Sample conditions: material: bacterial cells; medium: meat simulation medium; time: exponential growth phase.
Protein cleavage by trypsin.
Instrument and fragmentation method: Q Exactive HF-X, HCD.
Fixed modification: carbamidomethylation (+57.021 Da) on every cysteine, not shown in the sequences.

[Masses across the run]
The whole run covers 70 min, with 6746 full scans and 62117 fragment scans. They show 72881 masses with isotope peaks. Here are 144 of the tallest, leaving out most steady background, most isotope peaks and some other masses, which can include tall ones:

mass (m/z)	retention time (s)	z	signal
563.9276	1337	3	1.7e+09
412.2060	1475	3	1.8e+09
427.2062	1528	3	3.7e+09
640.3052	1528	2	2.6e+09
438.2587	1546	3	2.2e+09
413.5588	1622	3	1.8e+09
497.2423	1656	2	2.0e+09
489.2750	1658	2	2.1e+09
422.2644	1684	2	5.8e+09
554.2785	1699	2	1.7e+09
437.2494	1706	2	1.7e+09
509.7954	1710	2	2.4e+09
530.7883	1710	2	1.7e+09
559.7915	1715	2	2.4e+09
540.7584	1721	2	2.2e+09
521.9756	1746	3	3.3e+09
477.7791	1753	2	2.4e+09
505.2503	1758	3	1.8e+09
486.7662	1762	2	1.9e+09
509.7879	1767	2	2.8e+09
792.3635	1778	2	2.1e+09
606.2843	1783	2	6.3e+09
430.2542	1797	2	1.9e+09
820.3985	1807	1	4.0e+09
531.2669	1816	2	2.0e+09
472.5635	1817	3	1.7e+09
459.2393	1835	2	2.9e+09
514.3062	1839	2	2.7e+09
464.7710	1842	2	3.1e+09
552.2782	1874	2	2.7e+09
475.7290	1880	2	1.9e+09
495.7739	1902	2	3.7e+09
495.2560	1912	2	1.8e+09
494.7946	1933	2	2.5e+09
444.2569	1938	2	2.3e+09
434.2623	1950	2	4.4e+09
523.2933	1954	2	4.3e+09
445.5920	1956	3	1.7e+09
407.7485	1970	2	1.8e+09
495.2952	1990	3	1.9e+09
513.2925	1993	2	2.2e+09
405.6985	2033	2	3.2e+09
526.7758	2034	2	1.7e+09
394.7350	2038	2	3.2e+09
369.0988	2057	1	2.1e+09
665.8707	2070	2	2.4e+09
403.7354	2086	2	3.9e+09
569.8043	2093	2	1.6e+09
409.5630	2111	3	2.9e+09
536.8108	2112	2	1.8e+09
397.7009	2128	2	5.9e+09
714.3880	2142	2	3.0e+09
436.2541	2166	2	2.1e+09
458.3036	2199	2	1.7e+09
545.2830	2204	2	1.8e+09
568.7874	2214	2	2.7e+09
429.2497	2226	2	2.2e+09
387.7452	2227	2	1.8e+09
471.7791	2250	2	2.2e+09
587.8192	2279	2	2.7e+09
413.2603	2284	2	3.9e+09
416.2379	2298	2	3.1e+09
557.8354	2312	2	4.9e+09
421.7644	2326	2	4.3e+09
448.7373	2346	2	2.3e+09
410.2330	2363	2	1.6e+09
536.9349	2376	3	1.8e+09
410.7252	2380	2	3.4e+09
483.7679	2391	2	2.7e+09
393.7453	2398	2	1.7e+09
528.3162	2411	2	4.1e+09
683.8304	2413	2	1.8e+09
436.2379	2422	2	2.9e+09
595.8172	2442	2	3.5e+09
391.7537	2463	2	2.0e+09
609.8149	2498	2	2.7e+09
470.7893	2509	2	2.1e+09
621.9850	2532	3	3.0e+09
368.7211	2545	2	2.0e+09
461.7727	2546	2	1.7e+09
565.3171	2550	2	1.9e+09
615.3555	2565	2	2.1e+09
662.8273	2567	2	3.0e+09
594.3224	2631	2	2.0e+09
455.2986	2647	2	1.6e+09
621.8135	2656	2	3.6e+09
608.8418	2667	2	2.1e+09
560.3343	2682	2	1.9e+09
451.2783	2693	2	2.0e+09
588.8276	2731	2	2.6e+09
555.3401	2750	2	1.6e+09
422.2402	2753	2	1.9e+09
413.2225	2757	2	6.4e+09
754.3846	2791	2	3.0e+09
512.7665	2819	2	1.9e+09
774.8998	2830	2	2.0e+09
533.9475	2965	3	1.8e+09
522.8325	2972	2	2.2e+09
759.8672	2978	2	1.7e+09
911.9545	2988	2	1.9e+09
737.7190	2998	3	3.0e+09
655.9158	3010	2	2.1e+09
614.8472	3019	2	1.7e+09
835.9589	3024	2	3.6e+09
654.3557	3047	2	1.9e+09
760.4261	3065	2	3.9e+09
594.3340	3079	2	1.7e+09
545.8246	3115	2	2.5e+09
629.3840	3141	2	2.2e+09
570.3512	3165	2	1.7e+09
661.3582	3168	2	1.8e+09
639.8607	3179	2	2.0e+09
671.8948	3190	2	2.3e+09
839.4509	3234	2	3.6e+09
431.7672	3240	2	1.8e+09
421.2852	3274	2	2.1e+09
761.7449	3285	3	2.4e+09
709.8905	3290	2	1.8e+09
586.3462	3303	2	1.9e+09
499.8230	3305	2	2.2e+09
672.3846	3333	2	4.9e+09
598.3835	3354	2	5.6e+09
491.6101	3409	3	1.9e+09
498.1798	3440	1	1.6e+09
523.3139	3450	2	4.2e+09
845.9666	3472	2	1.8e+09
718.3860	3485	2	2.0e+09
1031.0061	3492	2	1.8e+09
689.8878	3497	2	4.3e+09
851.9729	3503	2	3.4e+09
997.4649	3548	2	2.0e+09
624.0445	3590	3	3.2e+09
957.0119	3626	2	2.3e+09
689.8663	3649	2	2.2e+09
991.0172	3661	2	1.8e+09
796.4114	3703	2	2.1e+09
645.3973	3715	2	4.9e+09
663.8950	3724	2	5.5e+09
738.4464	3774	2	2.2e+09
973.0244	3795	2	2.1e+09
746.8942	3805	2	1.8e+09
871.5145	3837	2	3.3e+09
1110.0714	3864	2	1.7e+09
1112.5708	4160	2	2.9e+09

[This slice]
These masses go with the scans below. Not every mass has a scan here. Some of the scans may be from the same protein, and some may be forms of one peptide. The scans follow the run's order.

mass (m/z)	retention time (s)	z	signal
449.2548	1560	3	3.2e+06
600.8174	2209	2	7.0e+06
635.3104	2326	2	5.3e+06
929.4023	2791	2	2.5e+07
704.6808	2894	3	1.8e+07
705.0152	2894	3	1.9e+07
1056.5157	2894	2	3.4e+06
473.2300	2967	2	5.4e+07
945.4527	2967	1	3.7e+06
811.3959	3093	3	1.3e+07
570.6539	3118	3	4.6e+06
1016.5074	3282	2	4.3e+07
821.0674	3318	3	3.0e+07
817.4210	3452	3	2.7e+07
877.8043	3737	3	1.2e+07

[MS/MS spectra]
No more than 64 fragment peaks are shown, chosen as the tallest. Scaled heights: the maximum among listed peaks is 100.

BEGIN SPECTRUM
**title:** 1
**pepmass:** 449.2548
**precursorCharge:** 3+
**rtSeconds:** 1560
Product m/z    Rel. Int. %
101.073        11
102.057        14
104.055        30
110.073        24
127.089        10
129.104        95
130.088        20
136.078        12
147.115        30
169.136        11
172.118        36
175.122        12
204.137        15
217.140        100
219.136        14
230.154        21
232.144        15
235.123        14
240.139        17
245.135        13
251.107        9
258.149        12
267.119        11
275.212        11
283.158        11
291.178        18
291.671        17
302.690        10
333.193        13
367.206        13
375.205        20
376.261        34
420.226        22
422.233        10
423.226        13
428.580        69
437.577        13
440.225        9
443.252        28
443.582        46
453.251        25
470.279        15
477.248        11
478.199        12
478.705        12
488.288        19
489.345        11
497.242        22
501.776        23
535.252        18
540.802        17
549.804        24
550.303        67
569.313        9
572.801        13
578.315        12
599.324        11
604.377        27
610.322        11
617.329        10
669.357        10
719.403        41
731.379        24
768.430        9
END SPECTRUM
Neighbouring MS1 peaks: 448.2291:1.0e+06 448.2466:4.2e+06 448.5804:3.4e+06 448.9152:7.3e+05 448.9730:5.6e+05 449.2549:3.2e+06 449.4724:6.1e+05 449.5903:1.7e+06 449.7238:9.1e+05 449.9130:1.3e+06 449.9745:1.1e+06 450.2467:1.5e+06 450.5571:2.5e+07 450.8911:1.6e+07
Likeliest peptide: QKEQIDDITKK
How sure: 99%
Source protein: Alkaline phosphatase (CKN69_12880, A0A2R8A1R6)
Ion assignments:
- a1, 101.07
- imm. E, 102.06
- y1-H2O, 129.10
- y1-NH3, 130.09
- y1, 147.12
- b2-NH3, 240.14
- y2, 275.21
- y5²⁺, 302.69
- y3, 376.26
- parent-H2O³⁺, 443.25
- parent-NH3³⁺, 443.58
- y4, 489.35
- b4-NH3, 497.24
- y5, 604.38
- b5-NH3, 610.32
- y6, 719.40

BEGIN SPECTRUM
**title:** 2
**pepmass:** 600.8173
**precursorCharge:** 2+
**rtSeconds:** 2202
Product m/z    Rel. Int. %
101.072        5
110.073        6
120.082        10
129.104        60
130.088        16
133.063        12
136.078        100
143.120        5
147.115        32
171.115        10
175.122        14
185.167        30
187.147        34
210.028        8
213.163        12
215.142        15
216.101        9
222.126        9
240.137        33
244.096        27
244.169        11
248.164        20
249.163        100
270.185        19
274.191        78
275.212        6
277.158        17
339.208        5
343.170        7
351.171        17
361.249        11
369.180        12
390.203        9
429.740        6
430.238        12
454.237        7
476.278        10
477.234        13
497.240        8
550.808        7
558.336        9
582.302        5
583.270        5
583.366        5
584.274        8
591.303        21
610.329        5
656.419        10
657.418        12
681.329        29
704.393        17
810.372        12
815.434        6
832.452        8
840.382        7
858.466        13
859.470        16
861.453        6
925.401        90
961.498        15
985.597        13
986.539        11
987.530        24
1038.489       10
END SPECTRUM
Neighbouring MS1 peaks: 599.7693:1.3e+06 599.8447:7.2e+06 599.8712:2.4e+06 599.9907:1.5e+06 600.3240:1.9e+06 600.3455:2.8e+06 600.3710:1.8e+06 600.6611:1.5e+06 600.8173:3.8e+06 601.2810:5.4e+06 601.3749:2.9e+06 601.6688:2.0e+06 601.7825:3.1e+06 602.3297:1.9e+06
Likeliest peptide: [-17.0265]-QKEQIDDITK
How sure: 99%
Source protein: Alkaline phosphatase (CKN69_12880, A0A2R8A1R6)
Ion assignments:
- imm. Q, 101.07
- y1-H2O, 129.10
- y1-NH3, 130.09
- y1, 147.12
- b2-H2O, 222.13
- b2, 240.14
- y2, 248.16
- b3-H2O, 351.17
- y3, 361.25
- b3, 369.18
- y4, 476.28
- b8²⁺, 477.23
- b4, 497.24
- y5, 591.30
- b5, 610.33
- y6, 704.39
- y7, 832.45
- b7, 840.38
- y8, 961.50

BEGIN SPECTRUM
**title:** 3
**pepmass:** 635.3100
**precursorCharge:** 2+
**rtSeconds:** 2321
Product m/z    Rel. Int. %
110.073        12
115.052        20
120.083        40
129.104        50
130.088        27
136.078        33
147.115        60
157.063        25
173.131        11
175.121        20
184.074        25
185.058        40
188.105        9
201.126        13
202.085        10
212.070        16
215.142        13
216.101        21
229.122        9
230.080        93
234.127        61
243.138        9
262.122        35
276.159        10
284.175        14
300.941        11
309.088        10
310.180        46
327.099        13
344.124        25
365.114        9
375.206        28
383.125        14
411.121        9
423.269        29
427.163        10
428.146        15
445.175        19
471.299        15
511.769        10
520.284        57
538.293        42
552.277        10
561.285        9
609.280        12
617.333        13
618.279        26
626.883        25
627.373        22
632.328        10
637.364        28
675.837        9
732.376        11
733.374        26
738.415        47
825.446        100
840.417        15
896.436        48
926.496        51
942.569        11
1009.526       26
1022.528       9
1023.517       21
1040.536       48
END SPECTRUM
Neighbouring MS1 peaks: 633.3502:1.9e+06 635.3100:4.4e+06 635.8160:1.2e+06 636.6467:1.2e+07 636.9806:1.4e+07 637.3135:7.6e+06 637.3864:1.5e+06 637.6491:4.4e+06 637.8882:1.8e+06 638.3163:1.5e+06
Likeliest peptide: NN[+0.9840]NTSTVDLYK
How sure: 55%
Lower-ranked matches: N[+0.9840]NNTSTVDLYK (45%)
The peaks do not settle the modification site.
Source protein: Alkaline phosphatase (CKN69_12880, A0A2R8A1R6)
Ion assignments, assuming the first:
- y1-H2O, 129.10
- y1-NH3, 130.09
- imm. Y, 136.08
- y1, 147.12
- int. TV-CO, 173.13
- int. NT-CO, 188.11
- int. TV, 201.13
- a2, 202.09
- b2-H2O, 212.07
- int. NT, 216.10
- int. DL, 229.12
- b2, 230.08
- y2, 310.18
- b3-NH3, 327.10
- b3, 344.12
- y3, 423.27
- b4-H2O, 427.16
- b4-NH3, 428.15
- b4, 445.18
- y9-H2O²⁺, 511.77
- y4-H2O, 520.28
- y4, 538.29
- y5, 637.36
- y6, 738.42
- y7, 825.45
- y8, 926.50
- y9-H2O, 1022.53
- y9-NH3, 1023.52
- y9, 1040.54

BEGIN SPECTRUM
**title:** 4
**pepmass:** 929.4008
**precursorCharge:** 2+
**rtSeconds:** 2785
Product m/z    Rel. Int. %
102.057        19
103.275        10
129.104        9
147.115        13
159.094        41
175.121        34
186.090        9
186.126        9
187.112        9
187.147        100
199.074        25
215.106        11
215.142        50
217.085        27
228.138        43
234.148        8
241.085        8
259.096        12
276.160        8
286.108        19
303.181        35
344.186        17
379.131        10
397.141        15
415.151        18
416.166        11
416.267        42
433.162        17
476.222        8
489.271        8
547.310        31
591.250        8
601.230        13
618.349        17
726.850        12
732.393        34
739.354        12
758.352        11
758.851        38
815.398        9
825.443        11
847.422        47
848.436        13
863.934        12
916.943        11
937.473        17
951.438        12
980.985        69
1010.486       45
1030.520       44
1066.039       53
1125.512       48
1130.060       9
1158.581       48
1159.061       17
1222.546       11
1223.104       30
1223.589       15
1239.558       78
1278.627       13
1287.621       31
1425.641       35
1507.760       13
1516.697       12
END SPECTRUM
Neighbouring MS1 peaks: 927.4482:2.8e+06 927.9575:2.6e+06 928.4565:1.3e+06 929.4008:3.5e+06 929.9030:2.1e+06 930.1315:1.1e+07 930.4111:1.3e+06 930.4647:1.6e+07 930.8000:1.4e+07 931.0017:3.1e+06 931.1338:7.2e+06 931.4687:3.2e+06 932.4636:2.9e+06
Likeliest peptide: ESSEWNDYDNAMLQR
How sure: 99%
Source protein: Alkaline phosphatase (CKN69_12880, A0A2R8A1R6)
Ion assignments:
- a1, 102.06
- imm. W, 159.09
- y1, 175.12
- int. NA, 186.09
- b2-H2O, 199.07
- b2, 217.09
- b3-H2O, 286.11
- y2, 303.18
- b4-H2O, 415.15
- y3, 416.27
- b4, 433.16
- y4, 547.31
- b5-H2O, 601.23
- y5, 618.35
- y6, 732.39
- y7, 847.42
- y8, 1010.49
- y9, 1125.51
- y10, 1239.56
- y11, 1425.64

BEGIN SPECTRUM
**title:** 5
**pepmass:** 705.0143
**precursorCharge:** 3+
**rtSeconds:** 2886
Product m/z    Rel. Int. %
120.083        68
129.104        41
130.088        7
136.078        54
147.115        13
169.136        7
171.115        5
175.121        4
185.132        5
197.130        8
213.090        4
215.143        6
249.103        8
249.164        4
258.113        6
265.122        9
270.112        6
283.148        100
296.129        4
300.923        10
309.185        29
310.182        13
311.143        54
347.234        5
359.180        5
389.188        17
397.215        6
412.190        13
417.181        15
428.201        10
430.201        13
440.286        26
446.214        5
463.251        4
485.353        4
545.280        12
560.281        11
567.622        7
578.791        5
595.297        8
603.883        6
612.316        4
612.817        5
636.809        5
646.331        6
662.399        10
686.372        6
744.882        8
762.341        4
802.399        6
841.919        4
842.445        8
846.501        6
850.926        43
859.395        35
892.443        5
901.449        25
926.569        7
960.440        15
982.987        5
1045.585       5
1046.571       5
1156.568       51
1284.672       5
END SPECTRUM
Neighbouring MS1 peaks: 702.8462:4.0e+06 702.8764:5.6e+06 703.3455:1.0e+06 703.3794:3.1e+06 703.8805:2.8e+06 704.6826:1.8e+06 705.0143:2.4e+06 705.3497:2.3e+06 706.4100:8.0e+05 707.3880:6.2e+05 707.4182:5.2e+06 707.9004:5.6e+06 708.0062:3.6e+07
Likeliest peptide: FYTPDGFKPVTPSDYSYK via the M+1 peak
How sure: 99%
Source protein: Alkaline phosphatase (CKN69_12880, A0A2R8A1R6)
Ion assignments:
- imm. F, 120.08
- y1-H2O, 129.10
- y1-NH3, 130.09
- imm. Y, 136.08
- y1, 147.12
- int. PV-CO, 169.14
- int. PV, 197.13
- int. PD, 213.09
- int. YT, 265.12
- int. PDG, 270.11
- a2, 283.15
- y2, 310.18
- b2, 311.14
- y3, 397.22
- b3, 412.19
- int. PDGF, 417.18
- y7²⁺, 430.20
- int. PDGFK, 545.28
- y4, 560.28
- y15³⁺, 567.62
- y10²⁺, 578.79
- y13²⁺, 744.88
- y6, 762.34
- y14²⁺, 802.40
- y15-H2O²⁺, 841.92
- y15²⁺, 850.93
- y7, 859.40
- y16-H2O²⁺, 892.44
- y16²⁺, 901.45
- y8, 960.44
- y17²⁺, 982.99
- y10, 1156.57
- y11, 1284.67

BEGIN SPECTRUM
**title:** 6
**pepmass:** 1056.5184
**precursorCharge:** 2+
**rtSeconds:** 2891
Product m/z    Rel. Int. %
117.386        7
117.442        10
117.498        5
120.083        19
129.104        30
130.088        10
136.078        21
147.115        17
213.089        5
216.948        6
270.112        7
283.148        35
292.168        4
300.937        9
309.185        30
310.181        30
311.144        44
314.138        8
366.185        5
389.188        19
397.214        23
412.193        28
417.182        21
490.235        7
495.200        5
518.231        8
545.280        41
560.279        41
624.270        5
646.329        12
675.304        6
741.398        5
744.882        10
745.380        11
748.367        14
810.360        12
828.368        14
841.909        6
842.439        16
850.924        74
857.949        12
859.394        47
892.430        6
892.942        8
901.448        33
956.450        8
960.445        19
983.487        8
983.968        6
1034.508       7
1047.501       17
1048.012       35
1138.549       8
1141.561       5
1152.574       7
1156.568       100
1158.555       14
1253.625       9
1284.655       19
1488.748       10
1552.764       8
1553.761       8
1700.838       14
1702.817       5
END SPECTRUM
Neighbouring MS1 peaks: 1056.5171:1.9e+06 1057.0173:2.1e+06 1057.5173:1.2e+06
Likeliest peptide: FYTPDGFKPVTPSDYSYK
How sure: 99%
Source protein: Alkaline phosphatase (CKN69_12880, A0A2R8A1R6)
Ion assignments:
- imm. F, 120.08
- y1-H2O, 129.10
- y1-NH3, 130.09
- imm. Y, 136.08
- y1, 147.12
- int. PD, 213.09
- int. PDG, 270.11
- a2, 283.15
- y2-H2O, 292.17
- y2, 310.18
- b2, 311.14
- int. TPD, 314.14
- y3, 397.21
- b3, 412.19
- int. PDGF, 417.18
- int. PDGFK, 545.28
- y4, 560.28
- b5, 624.27
- y5, 675.30
- y13²⁺, 744.88
- y13²⁺ 13C, 745.38
- b7-H2O, 810.36
- b7, 828.37
- y15²⁺, 850.92
- y7, 859.39
- y16²⁺, 901.45
- y8, 960.45
- parent-H2O²⁺, 1047.50
- parent-NH3²⁺, 1048.01
- y10-H2O, 1138.55
- y10, 1156.57
- y11, 1284.66
- y13, 1488.75
- b14, 1552.76
- b14 13C, 1553.76
- y15, 1700.84

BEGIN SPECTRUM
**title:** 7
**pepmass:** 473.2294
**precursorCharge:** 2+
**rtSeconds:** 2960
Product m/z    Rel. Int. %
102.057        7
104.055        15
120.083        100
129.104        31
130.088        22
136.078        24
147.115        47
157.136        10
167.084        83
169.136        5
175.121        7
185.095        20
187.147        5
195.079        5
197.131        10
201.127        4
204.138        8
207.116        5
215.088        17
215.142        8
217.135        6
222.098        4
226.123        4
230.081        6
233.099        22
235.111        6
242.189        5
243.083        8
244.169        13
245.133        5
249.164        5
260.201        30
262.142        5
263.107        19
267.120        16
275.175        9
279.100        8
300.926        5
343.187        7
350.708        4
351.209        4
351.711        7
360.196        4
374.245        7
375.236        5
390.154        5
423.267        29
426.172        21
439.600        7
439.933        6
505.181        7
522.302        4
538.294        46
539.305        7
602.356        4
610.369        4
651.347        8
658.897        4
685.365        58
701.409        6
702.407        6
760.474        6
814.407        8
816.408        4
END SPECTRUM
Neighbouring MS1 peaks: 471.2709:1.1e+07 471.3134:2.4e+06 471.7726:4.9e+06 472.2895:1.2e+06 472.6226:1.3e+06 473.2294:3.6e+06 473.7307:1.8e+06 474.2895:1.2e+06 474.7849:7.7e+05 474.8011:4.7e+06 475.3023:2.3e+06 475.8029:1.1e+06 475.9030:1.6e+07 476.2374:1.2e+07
Likeliest peptide: EMFDYLK
How sure: 99%
Source protein: Alkaline phosphatase (CKN69_12880, A0A2R8A1R6)
Ion assignments:
- a1, 102.06
- imm. M, 104.06
- imm. F, 120.08
- y1-H2O, 129.10
- y1-NH3, 130.09
- imm. Y, 136.08
- y1, 147.12
- a2, 233.10
- int. FD-CO, 235.11
- y2-H2O, 242.19
- b2-H2O, 243.08
- y2, 260.20
- int. FD, 263.11
- int. DY, 279.10
- y5²⁺, 343.19
- b3-H2O, 390.15
- y3, 423.27
- int. FDY, 426.17
- b4-H2O, 505.18
- y4, 538.29
- y5, 685.37
- y6, 816.41

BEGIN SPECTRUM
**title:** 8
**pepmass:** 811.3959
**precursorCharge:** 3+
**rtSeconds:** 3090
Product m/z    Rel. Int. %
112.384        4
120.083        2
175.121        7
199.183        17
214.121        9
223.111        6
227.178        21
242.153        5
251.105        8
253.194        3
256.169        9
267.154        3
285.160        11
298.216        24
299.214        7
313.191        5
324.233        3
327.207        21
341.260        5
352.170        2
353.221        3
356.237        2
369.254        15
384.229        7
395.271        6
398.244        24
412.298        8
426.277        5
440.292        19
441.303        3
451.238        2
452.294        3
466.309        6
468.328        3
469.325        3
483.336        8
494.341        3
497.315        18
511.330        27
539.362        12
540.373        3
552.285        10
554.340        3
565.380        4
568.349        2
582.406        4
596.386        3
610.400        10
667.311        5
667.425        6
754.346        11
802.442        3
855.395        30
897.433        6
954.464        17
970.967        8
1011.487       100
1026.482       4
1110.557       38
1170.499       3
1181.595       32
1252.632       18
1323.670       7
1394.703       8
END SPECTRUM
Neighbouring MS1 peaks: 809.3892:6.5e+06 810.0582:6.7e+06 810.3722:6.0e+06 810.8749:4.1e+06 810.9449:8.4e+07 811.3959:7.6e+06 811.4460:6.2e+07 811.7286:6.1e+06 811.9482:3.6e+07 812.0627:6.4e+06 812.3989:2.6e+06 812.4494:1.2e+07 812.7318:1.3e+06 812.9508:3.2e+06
Likeliest peptide: SYIQFGTDLTSSEHDQTVTFR
How sure: 60%
Lower-ranked matches: something unlisted (40%)
Source protein: Alkaline phosphatase (CKN69_12880, A0A2R8A1R6), if the peptide is right
Ion assignments:
- imm. F, 120.08
- y1, 175.12
- a2, 223.11
- b2, 251.11
- y16²⁺, 897.43
- y17²⁺, 970.97
- y18-NH3²⁺, 1026.48

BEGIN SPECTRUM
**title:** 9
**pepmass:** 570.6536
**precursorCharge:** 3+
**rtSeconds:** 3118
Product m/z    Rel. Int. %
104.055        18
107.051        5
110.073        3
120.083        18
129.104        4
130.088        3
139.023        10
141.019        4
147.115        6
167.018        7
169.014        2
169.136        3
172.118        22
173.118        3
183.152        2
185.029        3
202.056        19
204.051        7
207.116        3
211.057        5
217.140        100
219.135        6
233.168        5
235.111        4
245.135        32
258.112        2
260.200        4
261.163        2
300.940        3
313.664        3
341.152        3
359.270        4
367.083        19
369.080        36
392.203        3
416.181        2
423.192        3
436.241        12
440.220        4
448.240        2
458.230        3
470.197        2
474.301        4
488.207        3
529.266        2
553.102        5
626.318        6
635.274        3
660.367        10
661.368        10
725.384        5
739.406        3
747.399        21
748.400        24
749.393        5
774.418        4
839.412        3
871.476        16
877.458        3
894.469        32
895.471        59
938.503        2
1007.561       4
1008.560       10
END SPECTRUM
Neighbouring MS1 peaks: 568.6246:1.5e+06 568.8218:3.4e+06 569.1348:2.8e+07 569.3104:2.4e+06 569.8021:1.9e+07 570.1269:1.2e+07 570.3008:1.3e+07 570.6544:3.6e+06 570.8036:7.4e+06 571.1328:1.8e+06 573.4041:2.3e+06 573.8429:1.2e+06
Likeliest peptide: VPLMFHIPGQTNGGIK via the M+1 peak
How sure: 70%
Lower-ranked matches: something unlisted (30%)
Source protein: Alkaline phosphatase (CKN69_12880, A0A2R8A1R6), if the peptide is right
Ion assignments:
- imm. M, 104.06
- imm. H, 110.07
- imm. F, 120.08
- y1-H2O, 129.10
- y1-NH3, 130.09
- y1, 147.12
- a2, 169.14
- y2, 260.20
- y9²⁺, 436.24
- b6, 725.38
- y14-NH3²⁺, 748.40
- y8, 774.42
- y9, 871.48

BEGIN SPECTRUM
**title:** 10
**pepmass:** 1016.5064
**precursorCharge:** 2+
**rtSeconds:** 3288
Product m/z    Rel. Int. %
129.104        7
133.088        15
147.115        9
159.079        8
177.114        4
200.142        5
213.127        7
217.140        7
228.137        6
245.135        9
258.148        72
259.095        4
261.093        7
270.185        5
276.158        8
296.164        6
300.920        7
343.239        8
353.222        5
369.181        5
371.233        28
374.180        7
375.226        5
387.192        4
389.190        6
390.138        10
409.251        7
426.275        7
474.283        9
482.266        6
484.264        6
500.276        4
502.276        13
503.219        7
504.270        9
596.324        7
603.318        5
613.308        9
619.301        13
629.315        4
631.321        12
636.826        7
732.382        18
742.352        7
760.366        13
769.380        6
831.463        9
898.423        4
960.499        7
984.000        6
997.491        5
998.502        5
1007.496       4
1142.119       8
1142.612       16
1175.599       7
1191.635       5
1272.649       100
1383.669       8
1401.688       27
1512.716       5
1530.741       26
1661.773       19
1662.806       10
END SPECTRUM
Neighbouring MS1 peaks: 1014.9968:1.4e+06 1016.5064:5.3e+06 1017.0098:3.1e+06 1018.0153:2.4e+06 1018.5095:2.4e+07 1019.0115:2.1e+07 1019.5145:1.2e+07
Likeliest peptide: TGVLMEEPSQEVLDEVEK
How sure: 99%
Source protein: Alkaline phosphatase (CKN69_12880, A0A2R8A1R6)
Ion assignments:
- y1-H2O, 129.10
- y1, 147.12
- b2, 159.08
- int. LM-CO, 217.14
- int. LM, 245.14
- b3, 258.15
- int. EE, 259.10
- int. ME, 261.09
- int. GVL, 270.19
- y2, 276.16
- a4, 343.24
- b4-H2O, 353.22
- b4, 371.23
- int. LME, 374.18
- y3, 375.23
- int. MEE, 390.14
- a5, 474.28
- b5-H2O, 484.26
- b5, 502.28
- y4, 504.27
- b6-H2O, 613.31
- y5, 619.30
- b6, 631.32
- y11²⁺, 636.83
- y6, 732.38
- b7-H2O, 742.35
- b7, 760.37
- y7, 831.46
- y8, 960.50
- parent-H2O²⁺, 1007.50
- y10, 1175.60
- y11, 1272.65
- y12-H2O, 1383.67
- y12, 1401.69
- y13-H2O, 1512.72
- y13, 1530.74
- y14, 1661.77

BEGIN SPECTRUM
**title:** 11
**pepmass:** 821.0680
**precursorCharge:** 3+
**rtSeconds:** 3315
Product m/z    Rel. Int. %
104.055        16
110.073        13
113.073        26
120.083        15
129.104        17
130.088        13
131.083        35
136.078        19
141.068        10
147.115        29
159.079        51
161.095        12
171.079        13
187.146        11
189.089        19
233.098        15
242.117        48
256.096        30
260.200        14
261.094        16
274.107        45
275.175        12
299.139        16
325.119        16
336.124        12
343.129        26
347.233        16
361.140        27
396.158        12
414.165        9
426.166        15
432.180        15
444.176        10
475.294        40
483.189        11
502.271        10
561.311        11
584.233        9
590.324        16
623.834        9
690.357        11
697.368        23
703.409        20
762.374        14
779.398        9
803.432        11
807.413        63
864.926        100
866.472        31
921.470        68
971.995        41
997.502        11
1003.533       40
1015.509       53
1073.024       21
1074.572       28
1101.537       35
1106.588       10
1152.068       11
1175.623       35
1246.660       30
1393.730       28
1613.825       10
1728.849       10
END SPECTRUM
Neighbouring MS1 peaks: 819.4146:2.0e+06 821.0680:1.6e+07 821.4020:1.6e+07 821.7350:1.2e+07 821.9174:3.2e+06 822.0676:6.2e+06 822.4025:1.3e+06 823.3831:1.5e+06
Likeliest peptide: ASTGDSTIDGYFATAHYLDQSIK
How sure: 99%
Source protein: Alkaline phosphatase (CKN69_12880, A0A2R8A1R6)
Ion assignments:
- imm. H, 110.07
- imm. F, 120.08
- y1-H2O, 129.10
- y1-NH3, 130.09
- a2, 131.08
- imm. Y, 136.08
- b2-H2O, 141.07
- y1, 147.12
- b2, 159.08
- int. ST-CO, 161.10
- int. ST-H2O, 171.08
- int. ST, 189.09
- b3-H2O, 242.12
- int. TGD-H2O, 256.10
- y2, 260.20
- int. TGD, 274.11
- b4-H2O, 299.14
- int. DGY, 336.12
- y3, 347.23
- int. STGD, 361.14
- b5-H2O, 414.17
- b5, 432.18
- y4, 475.29
- y8²⁺, 502.27
- y5, 590.32
- y11²⁺, 623.83
- y12²⁺, 697.37
- y6, 703.41
- y14²⁺, 807.41
- y15²⁺, 864.93
- y7, 866.47
- y16²⁺, 921.47
- y17²⁺, 972.00
- y8, 1003.53
- y18²⁺, 1015.51
- y19²⁺, 1073.02
- y9, 1074.57
- y20²⁺, 1101.54
- y21²⁺, 1152.07
- y10, 1175.62
- y11, 1246.66
- y12, 1393.73
- y14, 1613.83
- y15, 1728.85

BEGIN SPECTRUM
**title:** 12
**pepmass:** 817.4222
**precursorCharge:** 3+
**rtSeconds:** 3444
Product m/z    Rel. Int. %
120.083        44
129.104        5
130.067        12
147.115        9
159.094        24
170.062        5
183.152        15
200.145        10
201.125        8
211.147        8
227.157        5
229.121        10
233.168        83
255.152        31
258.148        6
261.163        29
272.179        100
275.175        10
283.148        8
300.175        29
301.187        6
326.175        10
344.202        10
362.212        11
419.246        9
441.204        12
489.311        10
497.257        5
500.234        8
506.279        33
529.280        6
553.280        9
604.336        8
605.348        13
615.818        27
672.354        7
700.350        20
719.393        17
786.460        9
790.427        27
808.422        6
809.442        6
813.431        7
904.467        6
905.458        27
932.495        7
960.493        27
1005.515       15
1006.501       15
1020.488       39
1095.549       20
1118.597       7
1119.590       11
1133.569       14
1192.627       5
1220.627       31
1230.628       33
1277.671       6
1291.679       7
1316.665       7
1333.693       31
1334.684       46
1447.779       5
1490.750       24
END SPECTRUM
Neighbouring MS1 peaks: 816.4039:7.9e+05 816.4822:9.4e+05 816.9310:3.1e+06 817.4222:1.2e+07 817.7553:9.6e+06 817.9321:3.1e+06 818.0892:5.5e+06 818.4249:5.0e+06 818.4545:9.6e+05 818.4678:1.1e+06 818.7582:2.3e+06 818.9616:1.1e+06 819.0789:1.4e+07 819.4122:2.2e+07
Likeliest peptide: FITVTNHFPYPLDDANVSFPR
How sure: 50%
Lower-ranked matches: FLTVTNHFPYPLDDANVSFPR (50%)
Leucine and isoleucine cannot be told apart here.
Source protein: Alkaline phosphatase (CKN69_12880, A0A2R8A1R6)
Ion assignments, assuming the first:
- imm. F, 120.08
- int. PL-CO, 183.15
- int. TV, 201.13
- int. PL, 211.15
- int. LD, 229.12
- a2, 233.17
- b2, 261.16
- y2, 272.18
- int. PLD, 326.18
- b3-H2O, 344.20
- b3, 362.21
- y3, 419.25
- int. PLDD, 441.20
- int. TNHF, 500.23
- y4, 506.28
- b9²⁺, 529.28
- y5, 605.35
- y11²⁺, 615.82
- y6, 719.39
- y7, 790.43
- b7, 813.43
- y8, 905.46
- y9, 1020.49
- y19²⁺, 1095.55
- y10, 1133.57
- a10, 1192.63
- b10, 1220.63
- y11, 1230.63
- y13, 1490.75
Probably co-isolated: WLGGTLTNWDTIQK [z=2] - y1 147.12, y2 275.18, b2 300.18, y4 489.31, y5 604.34, y7 904.47, y8 1005.52, y9 1118.60, y12 1333.69

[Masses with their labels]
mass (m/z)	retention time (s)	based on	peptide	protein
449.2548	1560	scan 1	QKEQIDDITKK	Alkaline phosphatase (A0A2R8A1R6)
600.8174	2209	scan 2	[-17.0265]-QKEQIDDITK	Alkaline phosphatase (A0A2R8A1R6)
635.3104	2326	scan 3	NN[+0.9840]NTSTVDLYK (site uncertain)	Alkaline phosphatase (A0A2R8A1R6)
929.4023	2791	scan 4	ESSEWNDYDNAMLQR	Alkaline phosphatase (A0A2R8A1R6)
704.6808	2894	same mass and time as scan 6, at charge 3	FYTPDGFKPVTPSDYSYK	Alkaline phosphatase (A0A2R8A1R6)
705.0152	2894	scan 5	FYTPDGFKPVTPSDYSYK via the M+1 peak	Alkaline phosphatase (A0A2R8A1R6)
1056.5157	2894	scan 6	FYTPDGFKPVTPSDYSYK	Alkaline phosphatase (A0A2R8A1R6)
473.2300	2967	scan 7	EMFDYLK	Alkaline phosphatase (A0A2R8A1R6)
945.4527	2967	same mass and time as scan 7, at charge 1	EMFDYLK	Alkaline phosphatase (A0A2R8A1R6)
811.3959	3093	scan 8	SYIQFGTDLTSSEHDQTVTFR (uncertain)	Alkaline phosphatase (A0A2R8A1R6), if the peptide is right
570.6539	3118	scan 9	VPLMFHIPGQTNGGIK via the M+1 peak (uncertain)	Alkaline phosphatase (A0A2R8A1R6), if the peptide is right
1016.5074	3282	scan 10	TGVLMEEPSQEVLDEVEK	Alkaline phosphatase (A0A2R8A1R6)
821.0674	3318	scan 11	ASTGDSTIDGYFATAHYLDQSIK	Alkaline phosphatase (A0A2R8A1R6)
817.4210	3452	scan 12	FITVTNHFPYPLDDANVSFPR (I or L uncertain)	Alkaline phosphatase (A0A2R8A1R6)
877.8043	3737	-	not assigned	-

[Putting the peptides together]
- Scans 1, 2, 3, 4, 5, 6, 7, 10, 11 and 12: 9 peptides of Alkaline phosphatase (CKN69_12880, A0A2R8A1R6). These scans cover residues 421-471, 505-519, 599-616, 639-656, 658-668 and 680-690 of its 713 residues. Scans 8 and 9 may belong here too.